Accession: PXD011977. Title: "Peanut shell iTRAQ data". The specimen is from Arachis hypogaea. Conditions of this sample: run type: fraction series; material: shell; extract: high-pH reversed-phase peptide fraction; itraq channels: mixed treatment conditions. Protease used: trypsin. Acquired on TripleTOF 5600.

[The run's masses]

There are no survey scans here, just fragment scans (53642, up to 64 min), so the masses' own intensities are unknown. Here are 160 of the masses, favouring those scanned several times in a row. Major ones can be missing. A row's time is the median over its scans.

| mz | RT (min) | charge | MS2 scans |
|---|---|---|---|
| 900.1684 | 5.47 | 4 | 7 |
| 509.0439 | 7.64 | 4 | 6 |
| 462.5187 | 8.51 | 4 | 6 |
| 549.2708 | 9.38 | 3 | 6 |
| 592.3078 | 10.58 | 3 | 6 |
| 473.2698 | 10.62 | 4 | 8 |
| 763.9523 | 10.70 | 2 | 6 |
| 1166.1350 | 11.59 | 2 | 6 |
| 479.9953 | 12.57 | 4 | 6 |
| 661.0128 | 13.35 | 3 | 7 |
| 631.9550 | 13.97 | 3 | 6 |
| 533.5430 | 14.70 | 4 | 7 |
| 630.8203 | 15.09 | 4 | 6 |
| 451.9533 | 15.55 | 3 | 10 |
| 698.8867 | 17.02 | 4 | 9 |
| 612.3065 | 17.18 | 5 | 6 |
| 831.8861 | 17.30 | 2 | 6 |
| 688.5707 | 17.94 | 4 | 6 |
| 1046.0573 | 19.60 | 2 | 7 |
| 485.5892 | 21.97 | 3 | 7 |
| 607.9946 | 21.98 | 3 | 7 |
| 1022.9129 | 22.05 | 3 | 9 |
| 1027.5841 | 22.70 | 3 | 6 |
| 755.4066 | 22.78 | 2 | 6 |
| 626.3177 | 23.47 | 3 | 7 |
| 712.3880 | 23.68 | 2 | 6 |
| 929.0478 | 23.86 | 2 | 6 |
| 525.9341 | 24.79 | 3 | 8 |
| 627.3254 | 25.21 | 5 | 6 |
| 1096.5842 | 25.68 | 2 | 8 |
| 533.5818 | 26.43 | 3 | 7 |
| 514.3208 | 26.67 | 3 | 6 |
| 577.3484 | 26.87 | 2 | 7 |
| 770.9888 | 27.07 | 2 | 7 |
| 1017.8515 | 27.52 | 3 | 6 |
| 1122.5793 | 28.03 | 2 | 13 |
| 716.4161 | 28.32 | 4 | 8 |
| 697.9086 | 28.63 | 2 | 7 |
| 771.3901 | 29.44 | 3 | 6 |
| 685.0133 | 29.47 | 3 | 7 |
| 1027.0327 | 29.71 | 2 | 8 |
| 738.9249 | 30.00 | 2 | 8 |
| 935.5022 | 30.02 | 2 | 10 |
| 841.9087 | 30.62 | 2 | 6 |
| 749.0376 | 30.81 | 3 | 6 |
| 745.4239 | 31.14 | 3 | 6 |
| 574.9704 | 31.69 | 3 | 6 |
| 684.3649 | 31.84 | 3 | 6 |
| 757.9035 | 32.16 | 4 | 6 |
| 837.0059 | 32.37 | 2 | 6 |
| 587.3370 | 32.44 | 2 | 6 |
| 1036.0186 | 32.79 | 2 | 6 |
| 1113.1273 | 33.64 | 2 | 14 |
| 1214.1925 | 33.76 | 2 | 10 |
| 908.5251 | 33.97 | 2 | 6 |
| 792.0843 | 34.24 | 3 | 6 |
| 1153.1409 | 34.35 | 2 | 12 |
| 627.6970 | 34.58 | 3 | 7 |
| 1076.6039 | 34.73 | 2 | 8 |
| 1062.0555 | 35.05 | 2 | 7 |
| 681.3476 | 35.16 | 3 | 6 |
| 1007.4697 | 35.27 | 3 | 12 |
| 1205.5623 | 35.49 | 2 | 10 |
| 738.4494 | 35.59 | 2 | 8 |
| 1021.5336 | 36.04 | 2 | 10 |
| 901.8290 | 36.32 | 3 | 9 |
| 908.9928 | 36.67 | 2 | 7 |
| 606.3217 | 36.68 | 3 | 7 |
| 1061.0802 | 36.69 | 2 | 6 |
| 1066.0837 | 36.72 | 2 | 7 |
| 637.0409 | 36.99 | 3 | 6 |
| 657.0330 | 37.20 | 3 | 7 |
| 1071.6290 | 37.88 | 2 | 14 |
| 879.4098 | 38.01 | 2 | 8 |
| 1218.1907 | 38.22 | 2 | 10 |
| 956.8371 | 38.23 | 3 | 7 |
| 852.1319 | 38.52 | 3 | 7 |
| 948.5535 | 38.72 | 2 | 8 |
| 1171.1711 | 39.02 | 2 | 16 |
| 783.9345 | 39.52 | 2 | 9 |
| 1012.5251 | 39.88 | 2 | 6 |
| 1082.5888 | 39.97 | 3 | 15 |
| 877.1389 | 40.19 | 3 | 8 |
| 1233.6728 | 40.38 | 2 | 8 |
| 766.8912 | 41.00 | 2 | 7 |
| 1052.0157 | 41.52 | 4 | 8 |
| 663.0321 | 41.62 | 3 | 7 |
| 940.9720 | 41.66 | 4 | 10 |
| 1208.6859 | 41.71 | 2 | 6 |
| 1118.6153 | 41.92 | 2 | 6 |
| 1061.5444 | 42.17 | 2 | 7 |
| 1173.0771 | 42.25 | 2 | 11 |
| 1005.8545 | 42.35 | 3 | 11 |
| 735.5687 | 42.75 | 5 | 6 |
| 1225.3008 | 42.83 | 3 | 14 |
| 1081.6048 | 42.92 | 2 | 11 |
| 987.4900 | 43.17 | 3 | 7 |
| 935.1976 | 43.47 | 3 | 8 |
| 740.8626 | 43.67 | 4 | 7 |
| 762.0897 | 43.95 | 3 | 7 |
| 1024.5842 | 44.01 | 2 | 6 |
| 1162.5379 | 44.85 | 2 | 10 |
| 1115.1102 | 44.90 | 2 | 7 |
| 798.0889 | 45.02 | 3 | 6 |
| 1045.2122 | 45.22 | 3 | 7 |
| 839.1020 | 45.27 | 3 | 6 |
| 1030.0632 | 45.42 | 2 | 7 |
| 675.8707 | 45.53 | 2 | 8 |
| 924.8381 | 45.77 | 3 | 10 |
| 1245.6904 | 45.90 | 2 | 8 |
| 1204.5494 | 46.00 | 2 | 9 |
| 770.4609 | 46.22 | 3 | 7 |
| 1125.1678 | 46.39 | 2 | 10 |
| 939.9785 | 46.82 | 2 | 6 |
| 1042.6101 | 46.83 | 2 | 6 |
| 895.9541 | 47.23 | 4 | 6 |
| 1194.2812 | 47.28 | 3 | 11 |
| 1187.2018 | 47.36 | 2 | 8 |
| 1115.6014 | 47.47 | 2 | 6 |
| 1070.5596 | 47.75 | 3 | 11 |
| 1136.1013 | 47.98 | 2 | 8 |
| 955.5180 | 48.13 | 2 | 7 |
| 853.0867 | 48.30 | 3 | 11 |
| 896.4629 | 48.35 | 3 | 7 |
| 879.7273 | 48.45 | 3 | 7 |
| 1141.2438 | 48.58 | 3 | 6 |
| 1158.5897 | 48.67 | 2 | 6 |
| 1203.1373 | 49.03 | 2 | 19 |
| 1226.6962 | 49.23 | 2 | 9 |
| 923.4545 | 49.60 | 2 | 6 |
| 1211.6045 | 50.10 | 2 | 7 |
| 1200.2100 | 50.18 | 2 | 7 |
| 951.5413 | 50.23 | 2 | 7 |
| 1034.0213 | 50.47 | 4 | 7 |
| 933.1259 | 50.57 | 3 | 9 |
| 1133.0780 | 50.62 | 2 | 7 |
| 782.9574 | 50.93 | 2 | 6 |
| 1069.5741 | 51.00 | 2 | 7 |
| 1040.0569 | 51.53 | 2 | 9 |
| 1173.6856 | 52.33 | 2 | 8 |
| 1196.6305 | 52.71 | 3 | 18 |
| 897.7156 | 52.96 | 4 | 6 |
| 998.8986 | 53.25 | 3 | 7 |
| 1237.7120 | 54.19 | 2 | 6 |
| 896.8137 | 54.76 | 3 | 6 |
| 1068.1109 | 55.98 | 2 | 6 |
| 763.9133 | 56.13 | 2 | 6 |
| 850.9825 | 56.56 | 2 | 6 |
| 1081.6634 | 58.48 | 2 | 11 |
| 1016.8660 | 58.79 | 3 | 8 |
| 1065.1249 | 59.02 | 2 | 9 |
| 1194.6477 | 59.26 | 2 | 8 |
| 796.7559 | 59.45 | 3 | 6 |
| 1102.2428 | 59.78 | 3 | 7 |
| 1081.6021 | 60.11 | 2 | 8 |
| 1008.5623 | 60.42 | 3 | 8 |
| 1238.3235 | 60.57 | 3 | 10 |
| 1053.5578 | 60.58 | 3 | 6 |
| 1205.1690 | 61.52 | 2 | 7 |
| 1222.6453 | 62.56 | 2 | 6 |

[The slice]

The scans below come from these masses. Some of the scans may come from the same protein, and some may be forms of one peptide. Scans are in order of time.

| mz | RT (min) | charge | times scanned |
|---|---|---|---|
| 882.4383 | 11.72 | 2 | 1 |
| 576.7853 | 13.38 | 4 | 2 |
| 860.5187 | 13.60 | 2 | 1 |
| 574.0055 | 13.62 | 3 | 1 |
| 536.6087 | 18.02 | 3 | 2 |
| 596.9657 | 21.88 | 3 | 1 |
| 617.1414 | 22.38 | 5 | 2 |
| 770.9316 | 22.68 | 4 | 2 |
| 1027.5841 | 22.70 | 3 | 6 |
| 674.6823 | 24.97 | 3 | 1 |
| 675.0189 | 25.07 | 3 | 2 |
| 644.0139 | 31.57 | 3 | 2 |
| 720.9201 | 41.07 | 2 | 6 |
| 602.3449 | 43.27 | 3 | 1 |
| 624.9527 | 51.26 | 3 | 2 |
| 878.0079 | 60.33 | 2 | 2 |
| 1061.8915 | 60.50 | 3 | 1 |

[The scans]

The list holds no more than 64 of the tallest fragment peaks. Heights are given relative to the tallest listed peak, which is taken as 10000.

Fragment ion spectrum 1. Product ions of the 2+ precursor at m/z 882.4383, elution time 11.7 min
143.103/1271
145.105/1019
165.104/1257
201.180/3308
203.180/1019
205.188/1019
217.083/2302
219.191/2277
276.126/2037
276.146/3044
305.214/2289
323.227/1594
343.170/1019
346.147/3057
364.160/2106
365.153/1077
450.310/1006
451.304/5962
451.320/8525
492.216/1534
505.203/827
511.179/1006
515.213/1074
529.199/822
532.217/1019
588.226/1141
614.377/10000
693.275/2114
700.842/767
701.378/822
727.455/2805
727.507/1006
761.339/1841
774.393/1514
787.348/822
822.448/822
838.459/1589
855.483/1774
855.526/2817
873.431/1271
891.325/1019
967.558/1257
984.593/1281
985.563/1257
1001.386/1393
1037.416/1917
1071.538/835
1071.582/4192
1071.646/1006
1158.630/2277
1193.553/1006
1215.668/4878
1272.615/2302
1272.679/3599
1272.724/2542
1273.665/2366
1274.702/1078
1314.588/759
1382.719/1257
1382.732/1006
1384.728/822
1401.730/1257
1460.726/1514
Proposed peptides:
* TDFQGGSSEQLYK[+304.2054] | firm, 99%
Source protein: persulfide dioxygenase (Ahy_A07g037014, A0A445CHM7)
Interpreted peaks: {"451.320": "y1", "614.377": "y2", "727.455": "y3", "855.526": "y4", "1071.582": "y6", "1158.630": "y7", "1215.668": "y8", "1272.679": "y9", "774.393": "y11²⁺", "217.083": "b2", "492.216": "b4", "693.275": "b7", "1037.416": "b10", "967.558": "y5-NH3", "1382.719": "y10-H2O", "873.431": "prec-H2O²⁺", "305.214": "tag ion"}

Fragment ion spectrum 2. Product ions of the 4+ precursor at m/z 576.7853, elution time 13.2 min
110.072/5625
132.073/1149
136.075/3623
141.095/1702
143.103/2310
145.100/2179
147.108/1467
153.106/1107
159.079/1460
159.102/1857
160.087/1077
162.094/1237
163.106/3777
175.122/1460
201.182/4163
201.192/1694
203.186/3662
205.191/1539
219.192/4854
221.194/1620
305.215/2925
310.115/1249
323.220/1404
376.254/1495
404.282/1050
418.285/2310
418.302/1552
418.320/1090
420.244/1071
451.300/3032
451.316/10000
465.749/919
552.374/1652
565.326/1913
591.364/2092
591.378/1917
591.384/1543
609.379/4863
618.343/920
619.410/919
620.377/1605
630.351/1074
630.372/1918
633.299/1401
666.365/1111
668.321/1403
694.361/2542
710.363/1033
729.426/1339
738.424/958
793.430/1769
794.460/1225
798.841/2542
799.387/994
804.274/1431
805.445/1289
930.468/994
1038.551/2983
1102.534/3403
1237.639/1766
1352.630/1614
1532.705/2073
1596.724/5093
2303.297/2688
Proposed peptides:
* [+304.2054]-LM[+15.9949]EVHGDYSEDVGTK[+304.2054] | firm, 99%
Source protein: Small ribosomal subunit protein eS1 (Ahy_A05g024953, A0A444Z7M9)
Interpreted peaks: {"451.316": "y1", "552.374": "y2", "609.379": "y3", "418.302": "b1", "565.326": "b2", "694.361": "b3", "793.430": "b4", "465.749": "b5²⁺", "1102.534": "b7", "633.299": "b8²⁺", "1352.630": "b9", "1596.724": "b11", "798.841": "b11²⁺", "591.378": "y3-H2O", "630.372": "b3-CH4SO", "1532.705": "b11-CH4SO", "666.365": "a3", "110.072": "imm(H)", "136.075": "imm(Y)"}

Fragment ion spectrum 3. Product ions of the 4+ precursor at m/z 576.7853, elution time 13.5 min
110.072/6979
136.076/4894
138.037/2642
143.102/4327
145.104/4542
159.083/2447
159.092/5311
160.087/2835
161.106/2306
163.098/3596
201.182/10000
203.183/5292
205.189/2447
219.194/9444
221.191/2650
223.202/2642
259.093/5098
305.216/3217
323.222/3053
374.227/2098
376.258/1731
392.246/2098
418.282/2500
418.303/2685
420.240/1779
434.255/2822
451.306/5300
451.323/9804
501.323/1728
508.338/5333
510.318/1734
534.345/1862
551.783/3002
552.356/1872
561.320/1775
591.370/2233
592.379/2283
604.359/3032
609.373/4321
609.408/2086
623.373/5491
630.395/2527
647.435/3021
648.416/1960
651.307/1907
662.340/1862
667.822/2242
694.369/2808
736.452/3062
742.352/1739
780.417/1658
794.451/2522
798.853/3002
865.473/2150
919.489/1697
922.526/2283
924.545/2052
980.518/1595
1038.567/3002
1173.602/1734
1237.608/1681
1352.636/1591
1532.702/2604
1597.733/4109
The same precursor as scan 2 and at about the same time. Recurring here: scan 2's b1, b3, b9, b11²⁺, y1 and y3.
Proposed peptides:
* [+304.2054]-LM[+15.9949]EVHGDYSEDVGTK[+304.2054] | firm, 99%
Source protein: Small ribosomal subunit protein eS1 (Ahy_A05g024953, A0A444Z7M9)
Interpreted peaks: {"451.323": "y1", "552.356": "y2", "609.373": "y3", "418.303": "b1", "694.369": "b3", "551.783": "b7²⁺", "1352.636": "b9", "798.853": "b11²⁺", "534.345": "y2-H2O", "591.370": "y3-H2O", "667.822": "b9-H2O²⁺", "1532.702": "b11-CH4SO", "110.072": "imm(H)", "136.076": "imm(Y)"}

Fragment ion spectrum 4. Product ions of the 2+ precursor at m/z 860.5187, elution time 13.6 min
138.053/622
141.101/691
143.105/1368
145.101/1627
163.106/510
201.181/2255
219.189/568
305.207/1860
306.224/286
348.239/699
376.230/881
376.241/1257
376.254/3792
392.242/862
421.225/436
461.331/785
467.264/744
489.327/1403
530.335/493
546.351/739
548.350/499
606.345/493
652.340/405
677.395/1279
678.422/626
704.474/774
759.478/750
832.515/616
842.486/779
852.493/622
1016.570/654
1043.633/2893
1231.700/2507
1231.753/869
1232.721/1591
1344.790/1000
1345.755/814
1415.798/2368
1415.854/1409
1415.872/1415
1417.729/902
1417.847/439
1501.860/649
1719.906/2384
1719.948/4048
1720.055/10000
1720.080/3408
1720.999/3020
Proposed peptides:
* [+304.2054]-ALGMPLERPK[+304.2054] | firm, 99%
Source protein: Citrate synthase (Ahy_B08g090967, A0A444Y174)
Interpreted peaks: {"704.474": "y3", "1043.633": "y6", "1231.700": "y8", "1344.790": "y9", "376.254": "b1", "489.327": "b2", "546.351": "b3", "677.395": "b4", "1016.570": "b7", "461.331": "a2"}

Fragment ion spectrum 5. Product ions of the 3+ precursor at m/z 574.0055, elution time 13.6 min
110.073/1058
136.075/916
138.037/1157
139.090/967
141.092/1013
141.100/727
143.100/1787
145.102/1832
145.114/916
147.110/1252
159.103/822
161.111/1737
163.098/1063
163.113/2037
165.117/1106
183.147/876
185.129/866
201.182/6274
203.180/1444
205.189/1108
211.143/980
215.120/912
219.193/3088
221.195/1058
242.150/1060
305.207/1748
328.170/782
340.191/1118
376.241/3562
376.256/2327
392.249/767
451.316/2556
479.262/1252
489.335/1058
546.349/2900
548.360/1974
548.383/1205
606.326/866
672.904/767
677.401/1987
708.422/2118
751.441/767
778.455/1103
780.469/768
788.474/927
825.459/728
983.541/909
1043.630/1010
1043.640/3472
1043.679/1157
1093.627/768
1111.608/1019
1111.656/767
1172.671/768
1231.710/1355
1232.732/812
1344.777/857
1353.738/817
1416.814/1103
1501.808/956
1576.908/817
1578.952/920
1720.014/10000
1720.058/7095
The same neutral mass as scan 4, at another charge and at about the same time. The peaks in common include scan 4's b1, b2, b3, b4, y6, y8 and y9.
Proposed peptides:
* [+304.2054]-ALGMPLERPK[+304.2054] | firm, 98%
Source protein: Citrate synthase (Ahy_B08g090967, A0A444Y174)
Interpreted peaks: {"451.316": "y1", "1043.640": "y6", "1231.710": "y8", "1344.777": "y9", "672.904": "y9²⁺", "376.256": "b1", "489.335": "b2", "546.349": "b3", "677.401": "b4", "1172.671": "b8"}

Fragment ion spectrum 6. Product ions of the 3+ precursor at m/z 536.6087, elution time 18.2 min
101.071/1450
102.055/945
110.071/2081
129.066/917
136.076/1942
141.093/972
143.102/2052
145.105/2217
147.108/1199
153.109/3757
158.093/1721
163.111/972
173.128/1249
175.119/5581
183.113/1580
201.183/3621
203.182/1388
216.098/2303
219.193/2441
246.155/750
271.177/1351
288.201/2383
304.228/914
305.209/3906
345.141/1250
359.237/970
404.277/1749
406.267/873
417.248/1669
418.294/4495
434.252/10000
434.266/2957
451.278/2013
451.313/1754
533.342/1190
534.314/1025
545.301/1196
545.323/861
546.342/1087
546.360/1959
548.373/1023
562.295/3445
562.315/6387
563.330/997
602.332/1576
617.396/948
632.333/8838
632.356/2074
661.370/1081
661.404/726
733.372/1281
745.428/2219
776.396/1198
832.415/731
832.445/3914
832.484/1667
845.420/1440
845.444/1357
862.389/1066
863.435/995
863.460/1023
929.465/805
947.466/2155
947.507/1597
Proposed peptides:
* [+304.2054]-EQVDSLSQELR | firm, 99%
Source protein: Citrate synthase (Ahy_B08g090967, A0A444Y174)
Interpreted peaks: {"175.119": "y1", "288.201": "y2", "417.248": "y3", "545.301": "y4", "632.333": "y5", "745.428": "y6", "832.445": "y7", "947.466": "y8", "434.252": "b1", "562.315": "b2", "661.370": "b3", "776.396": "b4", "863.435": "b5", "158.093": "y1-NH3", "271.177": "y2-NH3", "929.465": "y8-H2O", "845.420": "b5-H2O", "406.267": "a1", "534.314": "a2", "216.098": "int. SQ", "345.141": "int. SQE", "101.071": "imm(Q)", "102.055": "imm(E)", "305.209": "tag ion"}

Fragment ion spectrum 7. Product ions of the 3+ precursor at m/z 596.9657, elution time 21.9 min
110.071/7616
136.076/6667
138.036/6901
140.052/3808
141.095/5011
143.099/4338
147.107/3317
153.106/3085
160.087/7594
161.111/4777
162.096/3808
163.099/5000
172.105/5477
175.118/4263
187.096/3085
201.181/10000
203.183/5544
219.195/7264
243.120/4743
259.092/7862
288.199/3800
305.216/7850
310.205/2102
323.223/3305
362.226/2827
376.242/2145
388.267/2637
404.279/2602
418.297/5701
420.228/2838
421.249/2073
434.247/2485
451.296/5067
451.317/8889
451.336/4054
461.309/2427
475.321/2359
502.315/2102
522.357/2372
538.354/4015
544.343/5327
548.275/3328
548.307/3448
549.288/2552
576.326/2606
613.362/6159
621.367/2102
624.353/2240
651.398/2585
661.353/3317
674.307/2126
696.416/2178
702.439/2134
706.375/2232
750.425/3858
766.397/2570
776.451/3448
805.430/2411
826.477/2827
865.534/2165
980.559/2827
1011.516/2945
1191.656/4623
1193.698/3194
Proposed peptides: none found

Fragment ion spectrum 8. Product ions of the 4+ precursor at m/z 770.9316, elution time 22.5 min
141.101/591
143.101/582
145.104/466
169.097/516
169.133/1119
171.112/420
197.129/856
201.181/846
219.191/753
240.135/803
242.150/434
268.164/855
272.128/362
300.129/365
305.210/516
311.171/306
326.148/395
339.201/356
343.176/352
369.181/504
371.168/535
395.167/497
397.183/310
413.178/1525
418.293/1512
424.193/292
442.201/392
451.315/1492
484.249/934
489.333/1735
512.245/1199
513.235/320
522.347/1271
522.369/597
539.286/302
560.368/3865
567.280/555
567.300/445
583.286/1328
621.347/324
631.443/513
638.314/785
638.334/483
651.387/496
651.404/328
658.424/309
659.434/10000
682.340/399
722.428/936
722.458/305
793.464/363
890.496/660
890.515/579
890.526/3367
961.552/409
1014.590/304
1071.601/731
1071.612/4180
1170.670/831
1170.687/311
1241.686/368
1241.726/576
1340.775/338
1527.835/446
Proposed peptides:
* [+304.2054]-LAAVPSGGGGVAVAAAPVAGGGGAAPAAEAK[+304.2054] | firm, 99%
Source protein: 60S acidic ribosomal protein (Ahy_A01g004004, A0A445EUK7)
Interpreted peaks: {"451.315": "y1", "522.347": "y2", "651.404": "y3", "722.428": "y4", "793.464": "y5", "890.526": "y6", "961.552": "y7", "1527.835": "y15", "418.293": "b1", "489.333": "b2", "560.368": "b3", "659.434": "b4", "1014.590": "b9", "1071.612": "b10", "1170.670": "b11", "1241.726": "b12", "1340.775": "b13", "631.443": "a4", "141.101": "int. AP-CO", "169.097": "int. AP", "169.133": "int. VP-CO", "171.112": "int. AV", "197.129": "int. VP", "240.135": "int. AAP", "242.150": "int. AAV", "268.164": "int. AVP", "311.171": "int. AAAP", "339.201": "int. AAVP", "413.178": "int. PSGGGG", "305.210": "tag ion"}

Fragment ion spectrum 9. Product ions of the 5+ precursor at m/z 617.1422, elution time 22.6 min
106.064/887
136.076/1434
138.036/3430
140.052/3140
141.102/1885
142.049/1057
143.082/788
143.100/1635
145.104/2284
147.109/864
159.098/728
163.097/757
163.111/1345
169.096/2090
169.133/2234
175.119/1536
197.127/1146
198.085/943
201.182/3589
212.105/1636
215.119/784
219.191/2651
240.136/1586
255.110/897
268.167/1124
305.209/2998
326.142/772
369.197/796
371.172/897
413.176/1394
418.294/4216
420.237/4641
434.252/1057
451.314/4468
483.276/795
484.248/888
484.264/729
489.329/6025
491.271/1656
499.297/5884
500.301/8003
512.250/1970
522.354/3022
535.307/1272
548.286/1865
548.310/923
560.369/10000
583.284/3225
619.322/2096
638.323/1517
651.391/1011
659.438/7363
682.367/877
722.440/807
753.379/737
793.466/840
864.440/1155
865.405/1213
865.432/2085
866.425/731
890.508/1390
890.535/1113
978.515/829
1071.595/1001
Proposed peptides:
* [+304.2054]-LAAVPSGGGGVAVAAAPVAGGGGAAPAAEAK[+304.2054] at M+1 | good, 90%
Source protein: 60S acidic ribosomal protein (Ahy_A01g004004, A0A445EUK7)
Interpreted peaks: {"451.314": "y1", "522.354": "y2", "651.391": "y3", "722.440": "y4", "793.466": "y5", "890.535": "y6", "418.294": "b1", "489.329": "b2", "560.369": "b3", "659.438": "b4", "1071.595": "b10", "413.176": "int. PSGGGG", "305.209": "tag ion"}

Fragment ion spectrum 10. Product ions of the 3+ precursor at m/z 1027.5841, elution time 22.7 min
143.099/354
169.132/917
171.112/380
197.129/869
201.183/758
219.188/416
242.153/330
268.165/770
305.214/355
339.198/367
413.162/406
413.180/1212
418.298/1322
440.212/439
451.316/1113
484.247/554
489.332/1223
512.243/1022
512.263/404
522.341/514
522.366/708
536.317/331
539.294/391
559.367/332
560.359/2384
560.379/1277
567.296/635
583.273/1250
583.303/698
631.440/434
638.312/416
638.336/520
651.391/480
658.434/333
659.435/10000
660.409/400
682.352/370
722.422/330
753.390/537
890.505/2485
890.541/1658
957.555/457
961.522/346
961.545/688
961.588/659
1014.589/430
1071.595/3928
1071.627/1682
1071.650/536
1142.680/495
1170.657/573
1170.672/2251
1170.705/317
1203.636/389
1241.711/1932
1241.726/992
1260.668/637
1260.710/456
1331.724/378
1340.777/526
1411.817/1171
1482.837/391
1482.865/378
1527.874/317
The same neutral mass as scan 8, at another charge and at about the same time. The peaks in common include scan 8's b11, b12, b13, y1, y3, y4, y6 and y7.
Proposed peptides:
* [+304.2054]-LAAVPSGGGGVAVAAAPVAGGGGAAPAAEAK[+304.2054] | firm, 99%
Source protein: 60S acidic ribosomal protein (Ahy_A01g004004, A0A445EUK7)
Interpreted peaks: {"451.316": "y1", "651.391": "y3", "722.422": "y4", "890.541": "y6", "961.545": "y7", "1260.668": "y12", "1331.724": "y13", "1527.874": "y15", "418.298": "b1", "489.332": "b2", "560.379": "b3", "659.435": "b4", "957.555": "b8", "1014.589": "b9", "1071.595": "b10", "1170.672": "b11", "1241.711": "b12", "1340.777": "b13", "1411.817": "b14", "1482.865": "b15", "536.317": "y9-H2O²⁺", "631.440": "a4", "1142.680": "a11", "169.132": "int. VP-CO", "171.112": "int. AV", "197.129": "int. VP", "268.165": "int. AVP", "339.198": "int. AAVP", "440.212": "int. PAAEA", "305.214": "tag ion"}

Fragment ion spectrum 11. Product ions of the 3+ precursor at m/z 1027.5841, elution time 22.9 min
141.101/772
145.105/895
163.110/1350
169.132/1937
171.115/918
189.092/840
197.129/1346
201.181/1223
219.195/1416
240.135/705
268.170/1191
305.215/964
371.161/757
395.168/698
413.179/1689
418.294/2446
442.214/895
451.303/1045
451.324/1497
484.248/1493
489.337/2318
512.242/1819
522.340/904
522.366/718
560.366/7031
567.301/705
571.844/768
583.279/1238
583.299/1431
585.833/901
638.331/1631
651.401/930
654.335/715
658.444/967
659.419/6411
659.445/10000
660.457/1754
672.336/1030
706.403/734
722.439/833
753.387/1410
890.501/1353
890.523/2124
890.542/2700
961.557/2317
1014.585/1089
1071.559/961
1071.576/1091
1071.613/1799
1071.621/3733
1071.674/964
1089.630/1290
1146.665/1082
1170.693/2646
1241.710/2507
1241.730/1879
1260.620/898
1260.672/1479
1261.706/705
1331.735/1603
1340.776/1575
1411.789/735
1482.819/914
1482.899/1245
The same precursor as scan 10 and at about the same time. Recurring here: scan 10's b12, b13, y1, y3, y6, y7, y12 and y13.
Proposed peptides:
* [+304.2054]-LAAVPSGGGGVAVAAAPVAGGGGAAPAAEAK[+304.2054] | firm, 99%
Source protein: 60S acidic ribosomal protein (Ahy_A01g004004, A0A445EUK7)
Interpreted peaks: {"451.324": "y1", "522.366": "y2", "651.401": "y3", "722.439": "y4", "890.523": "y6", "961.557": "y7", "1089.630": "y9", "1146.665": "y10", "1260.672": "y12", "1331.735": "y13", "418.294": "b1", "489.337": "b2", "560.366": "b3", "659.445": "b4", "1014.585": "b9", "1071.613": "b10", "1170.693": "b11", "1241.710": "b12", "1340.776": "b13", "169.132": "int. VP-CO", "171.115": "int. AV", "197.129": "int. VP", "240.135": "int. AAP", "413.179": "int. PSGGGG", "305.215": "tag ion"}

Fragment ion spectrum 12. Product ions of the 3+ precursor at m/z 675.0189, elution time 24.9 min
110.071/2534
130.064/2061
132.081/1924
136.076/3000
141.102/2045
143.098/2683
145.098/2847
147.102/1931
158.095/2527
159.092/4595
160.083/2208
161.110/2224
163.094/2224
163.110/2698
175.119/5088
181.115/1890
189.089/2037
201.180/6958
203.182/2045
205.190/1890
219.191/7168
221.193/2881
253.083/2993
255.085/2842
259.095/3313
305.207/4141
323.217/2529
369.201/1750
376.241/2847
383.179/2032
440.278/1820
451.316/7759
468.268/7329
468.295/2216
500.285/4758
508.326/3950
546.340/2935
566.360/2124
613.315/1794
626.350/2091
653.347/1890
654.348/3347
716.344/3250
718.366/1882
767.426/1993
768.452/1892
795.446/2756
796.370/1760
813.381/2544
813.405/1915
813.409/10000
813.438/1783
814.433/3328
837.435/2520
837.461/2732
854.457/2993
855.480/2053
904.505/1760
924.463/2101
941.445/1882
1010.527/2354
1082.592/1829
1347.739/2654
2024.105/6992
Proposed peptides:
* [+304.2054]-YWLSVGAQPSEPVER at M+1 | firm, 98%
Source protein: 30S ribosomal protein S16 (Ahy_A01g003641, A0A445ETH1)
Interpreted peaks: {"175.119": "y1", "500.285": "y4", "716.344": "y6", "813.409": "y7", "941.445": "y8", "468.268": "b1", "654.348": "b2", "767.426": "b3", "854.457": "b4", "158.095": "y1-NH3", "796.370": "y7-NH3", "440.278": "a1", "626.350": "a2", "136.076": "imm(Y)", "159.092": "imm(W)", "305.207": "tag ion"}

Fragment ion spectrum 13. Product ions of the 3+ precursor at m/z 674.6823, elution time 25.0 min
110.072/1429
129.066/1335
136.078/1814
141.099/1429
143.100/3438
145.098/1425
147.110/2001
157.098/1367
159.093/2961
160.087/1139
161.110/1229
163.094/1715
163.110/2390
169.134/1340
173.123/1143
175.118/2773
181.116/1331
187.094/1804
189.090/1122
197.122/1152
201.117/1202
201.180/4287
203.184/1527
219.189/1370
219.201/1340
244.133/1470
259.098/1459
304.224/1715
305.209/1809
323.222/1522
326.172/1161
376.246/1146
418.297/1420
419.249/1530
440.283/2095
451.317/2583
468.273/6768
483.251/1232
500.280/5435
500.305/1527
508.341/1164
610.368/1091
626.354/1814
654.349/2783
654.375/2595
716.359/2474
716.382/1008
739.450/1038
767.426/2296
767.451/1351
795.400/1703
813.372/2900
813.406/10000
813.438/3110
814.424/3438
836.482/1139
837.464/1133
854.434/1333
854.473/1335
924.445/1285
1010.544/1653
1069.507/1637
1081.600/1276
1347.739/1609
Proposed peptides:
* [+304.2054]-YWLSVGAQPSEPVER | firm, 99%
Source protein: 30S ribosomal protein S16 (Ahy_A01g003641, A0A445ETH1)
Interpreted peaks: {"175.118": "y1", "500.280": "y4", "716.359": "y6", "813.406": "y7", "1069.507": "y10", "468.273": "b1", "654.349": "b2", "767.451": "b3", "854.473": "b4", "1010.544": "b6", "1081.600": "b7", "483.251": "y4-NH3", "795.400": "y7-H2O", "924.445": "y8-NH3", "440.283": "a1", "626.354": "a2", "739.450": "a3", "129.066": "int. GA", "157.098": "int. VG", "136.078": "imm(Y)", "159.093": "imm(W)", "305.209": "tag ion"}

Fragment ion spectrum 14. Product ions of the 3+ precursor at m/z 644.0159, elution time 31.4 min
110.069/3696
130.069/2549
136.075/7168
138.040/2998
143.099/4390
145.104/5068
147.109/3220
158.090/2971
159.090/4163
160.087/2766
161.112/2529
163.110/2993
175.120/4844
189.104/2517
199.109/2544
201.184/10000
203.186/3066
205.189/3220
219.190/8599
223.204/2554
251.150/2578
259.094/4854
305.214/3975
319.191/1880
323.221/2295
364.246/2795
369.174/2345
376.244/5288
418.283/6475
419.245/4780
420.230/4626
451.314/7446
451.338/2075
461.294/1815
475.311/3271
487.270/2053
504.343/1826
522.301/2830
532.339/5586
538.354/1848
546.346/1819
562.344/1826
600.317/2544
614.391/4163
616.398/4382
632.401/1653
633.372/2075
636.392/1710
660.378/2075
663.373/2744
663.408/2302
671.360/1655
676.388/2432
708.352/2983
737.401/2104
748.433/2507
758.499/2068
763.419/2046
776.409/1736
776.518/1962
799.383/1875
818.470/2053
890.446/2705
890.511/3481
Proposed peptides: no peptide assigned

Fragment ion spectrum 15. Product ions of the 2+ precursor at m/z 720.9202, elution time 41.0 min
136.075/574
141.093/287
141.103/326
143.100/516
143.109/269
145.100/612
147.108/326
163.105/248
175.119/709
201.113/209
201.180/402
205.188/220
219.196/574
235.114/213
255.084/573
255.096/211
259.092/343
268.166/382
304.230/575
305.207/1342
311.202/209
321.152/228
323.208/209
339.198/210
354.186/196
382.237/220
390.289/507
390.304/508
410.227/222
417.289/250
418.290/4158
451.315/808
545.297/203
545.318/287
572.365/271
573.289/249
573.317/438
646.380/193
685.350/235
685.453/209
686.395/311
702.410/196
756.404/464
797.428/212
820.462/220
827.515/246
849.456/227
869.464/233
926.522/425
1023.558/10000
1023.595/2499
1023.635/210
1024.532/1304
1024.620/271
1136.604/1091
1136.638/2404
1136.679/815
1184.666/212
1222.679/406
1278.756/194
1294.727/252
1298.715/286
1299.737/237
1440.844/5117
Proposed peptides:
* [+304.2054]-LPGIAAYIYR | firm, 99%
Source protein: Citrate synthase (Ahy_B08g090967, A0A444Y174)
Interpreted peaks: {"175.119": "y1", "756.404": "y6", "926.522": "y8", "1023.558": "y9", "418.290": "b1", "572.365": "b3", "685.453": "b4", "827.515": "b6", "321.152": "y2-NH3", "390.304": "a1", "1440.844": "prec", "268.166": "int. PGI", "339.198": "int. PGIA", "136.075": "imm(Y)"}

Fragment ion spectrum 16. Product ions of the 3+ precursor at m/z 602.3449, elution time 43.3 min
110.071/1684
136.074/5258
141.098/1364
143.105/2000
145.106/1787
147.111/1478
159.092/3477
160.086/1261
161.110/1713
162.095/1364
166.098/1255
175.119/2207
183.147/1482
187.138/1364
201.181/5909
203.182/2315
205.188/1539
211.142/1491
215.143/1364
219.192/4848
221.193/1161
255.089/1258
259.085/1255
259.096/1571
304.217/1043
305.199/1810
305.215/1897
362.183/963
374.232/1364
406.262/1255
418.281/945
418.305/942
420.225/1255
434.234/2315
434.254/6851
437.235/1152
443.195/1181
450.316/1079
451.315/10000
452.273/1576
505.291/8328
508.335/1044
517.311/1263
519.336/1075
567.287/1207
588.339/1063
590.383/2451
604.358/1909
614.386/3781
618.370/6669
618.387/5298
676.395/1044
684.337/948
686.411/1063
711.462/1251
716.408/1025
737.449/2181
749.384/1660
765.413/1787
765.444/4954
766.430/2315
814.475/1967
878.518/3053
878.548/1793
Proposed peptides:
* [+304.2054]-EAIFLIEAYK[+304.2054] | firm, 99%
Source protein: DUF3700 domain-containing protein (Ahy_B03g066385, A0A445A441)
Interpreted peaks: {"451.315": "y1", "614.386": "y2", "814.475": "y4", "686.411": "y9²⁺", "434.254": "b1", "505.291": "b2", "618.370": "b3", "765.444": "b4", "878.518": "b5", "406.262": "a1", "590.383": "a3", "737.449": "a4", "136.074": "imm(Y)"}

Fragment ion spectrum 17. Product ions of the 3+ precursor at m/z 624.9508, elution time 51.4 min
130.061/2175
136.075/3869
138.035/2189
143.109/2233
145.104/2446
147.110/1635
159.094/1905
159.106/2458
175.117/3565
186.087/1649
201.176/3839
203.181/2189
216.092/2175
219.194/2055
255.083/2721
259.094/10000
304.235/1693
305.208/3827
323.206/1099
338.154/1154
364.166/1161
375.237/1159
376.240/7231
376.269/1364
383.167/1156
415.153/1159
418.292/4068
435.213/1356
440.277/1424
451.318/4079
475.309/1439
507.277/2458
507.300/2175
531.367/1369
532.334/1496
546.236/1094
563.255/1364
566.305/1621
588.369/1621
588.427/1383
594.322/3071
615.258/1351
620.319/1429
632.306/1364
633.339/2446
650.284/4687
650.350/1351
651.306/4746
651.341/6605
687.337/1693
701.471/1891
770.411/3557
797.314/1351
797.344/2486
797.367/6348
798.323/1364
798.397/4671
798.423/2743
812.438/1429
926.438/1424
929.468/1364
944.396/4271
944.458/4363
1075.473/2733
Proposed peptides:
* [+304.2054]-AMSGFMFFSQMER | firm, 99%
Source protein: FACT complex subunit SSRP1 (Ahy_B10g105445, A0A444X808)
Interpreted peaks: {"175.117": "y1", "563.255": "y4", "650.284": "y5", "797.367": "y6", "1075.473": "y8", "507.300": "b2", "594.322": "b3", "651.341": "b4", "798.423": "b5", "929.468": "b6", "546.236": "y4-NH3", "633.339": "b4-H2O"}

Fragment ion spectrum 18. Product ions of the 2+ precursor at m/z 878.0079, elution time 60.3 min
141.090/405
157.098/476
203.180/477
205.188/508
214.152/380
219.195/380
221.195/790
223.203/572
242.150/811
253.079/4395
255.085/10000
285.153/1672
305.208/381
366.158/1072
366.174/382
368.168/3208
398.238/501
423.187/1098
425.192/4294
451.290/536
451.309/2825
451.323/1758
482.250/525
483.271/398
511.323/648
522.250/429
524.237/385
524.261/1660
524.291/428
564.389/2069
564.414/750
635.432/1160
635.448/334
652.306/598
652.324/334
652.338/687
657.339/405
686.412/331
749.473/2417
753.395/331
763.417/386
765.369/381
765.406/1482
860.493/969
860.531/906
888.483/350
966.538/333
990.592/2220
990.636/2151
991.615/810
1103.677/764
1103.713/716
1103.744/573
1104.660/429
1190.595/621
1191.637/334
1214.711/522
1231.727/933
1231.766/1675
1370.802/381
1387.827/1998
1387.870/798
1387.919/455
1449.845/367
Proposed peptides:
* [+304.2054]-AM[+15.9949]ELQVQAIK[+304.2054] | good, 90%
Source protein: SKA complex subunit 1 homolog (Ahy_B02g061619, A0A445ALH2)
Interpreted peaks: {"451.323": "y1", "635.432": "y3", "990.636": "y6", "1103.713": "y7", "652.324": "b3", "765.406": "b4", "1191.637": "b8"}

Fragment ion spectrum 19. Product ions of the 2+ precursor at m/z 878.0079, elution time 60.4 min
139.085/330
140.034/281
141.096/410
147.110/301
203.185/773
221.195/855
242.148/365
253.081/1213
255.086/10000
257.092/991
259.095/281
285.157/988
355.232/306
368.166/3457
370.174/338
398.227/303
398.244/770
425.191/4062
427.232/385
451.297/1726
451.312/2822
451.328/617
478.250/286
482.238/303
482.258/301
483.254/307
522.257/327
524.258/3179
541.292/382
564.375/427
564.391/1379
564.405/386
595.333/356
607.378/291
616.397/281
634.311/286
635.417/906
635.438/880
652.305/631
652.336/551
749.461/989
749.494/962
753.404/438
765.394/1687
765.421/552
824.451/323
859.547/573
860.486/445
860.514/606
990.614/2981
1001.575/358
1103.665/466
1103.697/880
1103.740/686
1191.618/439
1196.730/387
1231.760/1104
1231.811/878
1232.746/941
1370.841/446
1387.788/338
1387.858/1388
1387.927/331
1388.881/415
Same precursor as scan 18 and at about the same time. The peaks in common include that scan's b3, b4, b8, y1, y3, y6 and y7.
Proposed peptides:
* [+304.2054]-AM[+15.9949]ELQVQAIK[+304.2054] | firm, 99%
Source protein: SKA complex subunit 1 homolog (Ahy_B02g061619, A0A445ALH2)
Interpreted peaks: {"451.312": "y1", "564.405": "y2", "635.438": "y3", "990.614": "y6", "1103.697": "y7", "1232.746": "y8", "652.336": "b3", "765.421": "b4", "1191.618": "b8", "634.311": "b3-H2O"}

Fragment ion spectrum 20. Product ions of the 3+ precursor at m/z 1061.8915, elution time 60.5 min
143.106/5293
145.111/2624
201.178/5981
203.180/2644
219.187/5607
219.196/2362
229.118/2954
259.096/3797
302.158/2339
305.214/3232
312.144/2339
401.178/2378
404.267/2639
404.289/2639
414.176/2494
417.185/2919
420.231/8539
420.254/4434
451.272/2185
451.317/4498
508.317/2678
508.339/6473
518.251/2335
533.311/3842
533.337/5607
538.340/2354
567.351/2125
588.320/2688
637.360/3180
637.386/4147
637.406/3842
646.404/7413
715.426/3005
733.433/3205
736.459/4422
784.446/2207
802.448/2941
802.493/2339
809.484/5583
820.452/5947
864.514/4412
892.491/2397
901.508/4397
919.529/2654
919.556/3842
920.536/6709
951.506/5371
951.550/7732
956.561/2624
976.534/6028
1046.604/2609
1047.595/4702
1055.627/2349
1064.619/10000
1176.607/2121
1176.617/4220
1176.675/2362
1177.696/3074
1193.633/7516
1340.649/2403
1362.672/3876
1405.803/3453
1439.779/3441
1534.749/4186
Proposed peptides:
* [+304.2054]-N[+0.9840]ILSSVGAEADDGMIDLLLSQVEGK[+304.2054] | firm, 99%
Source protein: 60S acidic ribosomal protein (Ahy_A01g004004, A0A445EUK7)
Interpreted peaks: {"451.317": "y1", "508.339": "y2", "637.386": "y3", "736.459": "y4", "864.514": "y5", "951.550": "y6", "1064.619": "y7", "1177.696": "y8", "1405.803": "y10", "420.231": "b1", "646.404": "b3", "733.433": "b4", "919.529": "b6", "1047.595": "b8", "1534.749": "b13", "1046.604": "y7-H2O", "715.426": "b4-H2O", "802.448": "b5-H2O", "305.214": "tag ion"}

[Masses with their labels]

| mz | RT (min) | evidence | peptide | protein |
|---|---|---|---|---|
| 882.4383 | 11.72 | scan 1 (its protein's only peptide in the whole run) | TDFQGGSSEQLYK[+304.2054] | persulfide dioxygenase (A0A445CHM7) (rests on one peptide) |
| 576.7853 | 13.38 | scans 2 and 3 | [+304.2054]-LM[+15.9949]EVHGDYSEDVGTK[+304.2054] | Small ribosomal subunit protein eS1 (A0A444Z7M9) |
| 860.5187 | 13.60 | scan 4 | [+304.2054]-ALGMPLERPK[+304.2054] | Citrate synthase (A0A444Y174) |
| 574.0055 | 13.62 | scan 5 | [+304.2054]-ALGMPLERPK[+304.2054] | Citrate synthase (A0A444Y174) |
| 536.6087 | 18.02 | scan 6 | [+304.2054]-EQVDSLSQELR | Citrate synthase (A0A444Y174) |
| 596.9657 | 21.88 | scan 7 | unassigned | - |
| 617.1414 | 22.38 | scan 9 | [+304.2054]-LAAVPSGGGGVAVAAAPVAGGGGAAPAAEAK[+304.2054] at M+1 | 60S acidic ribosomal protein (A0A445EUK7) |
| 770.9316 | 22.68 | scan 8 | [+304.2054]-LAAVPSGGGGVAVAAAPVAGGGGAAPAAEAK[+304.2054] | 60S acidic ribosomal protein (A0A445EUK7) |
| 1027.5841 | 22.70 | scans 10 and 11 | [+304.2054]-LAAVPSGGGGVAVAAAPVAGGGGAAPAAEAK[+304.2054] | 60S acidic ribosomal protein (A0A445EUK7) |
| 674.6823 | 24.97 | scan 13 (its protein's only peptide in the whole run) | [+304.2054]-YWLSVGAQPSEPVER | 30S ribosomal protein S16 (A0A445ETH1) (rests on one peptide) |
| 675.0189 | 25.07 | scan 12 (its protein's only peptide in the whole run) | [+304.2054]-YWLSVGAQPSEPVER at M+1 | 30S ribosomal protein S16 (A0A445ETH1) (rests on one peptide) |
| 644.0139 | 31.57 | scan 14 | unassigned | - |
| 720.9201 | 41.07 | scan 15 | [+304.2054]-LPGIAAYIYR | Citrate synthase (A0A444Y174) |
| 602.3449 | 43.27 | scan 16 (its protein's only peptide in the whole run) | [+304.2054]-EAIFLIEAYK[+304.2054] | DUF3700 domain-containing protein (A0A445A441) (rests on one peptide) |
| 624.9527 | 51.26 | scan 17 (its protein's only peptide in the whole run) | [+304.2054]-AMSGFMFFSQMER | FACT complex subunit SSRP1 (A0A444X808) (rests on one peptide) |
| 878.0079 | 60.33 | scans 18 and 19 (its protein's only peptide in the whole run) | [+304.2054]-AM[+15.9949]ELQVQAIK[+304.2054] | SKA complex subunit 1 homolog (A0A445ALH2) (rests on one peptide) |
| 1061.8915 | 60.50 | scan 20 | [+304.2054]-N[+0.9840]ILSSVGAEADDGMIDLLLSQVEGK[+304.2054] | 60S acidic ribosomal protein (A0A445EUK7) |

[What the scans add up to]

- Scans 4, 5, 6 and 15: 3 peptides of Citrate synthase (Ahy_B08g090967, A0A444Y174). These scans cover residues 139-149, 216-225 and 448-457 of its 470 residues.
- Scans 8, 9, 10, 11 and 20: 2 peptides of 60S acidic ribosomal protein (Ahy_A01g004004, A0A445EUK7). These scans cover residues 25-49 and 62-92 of its 113 residues.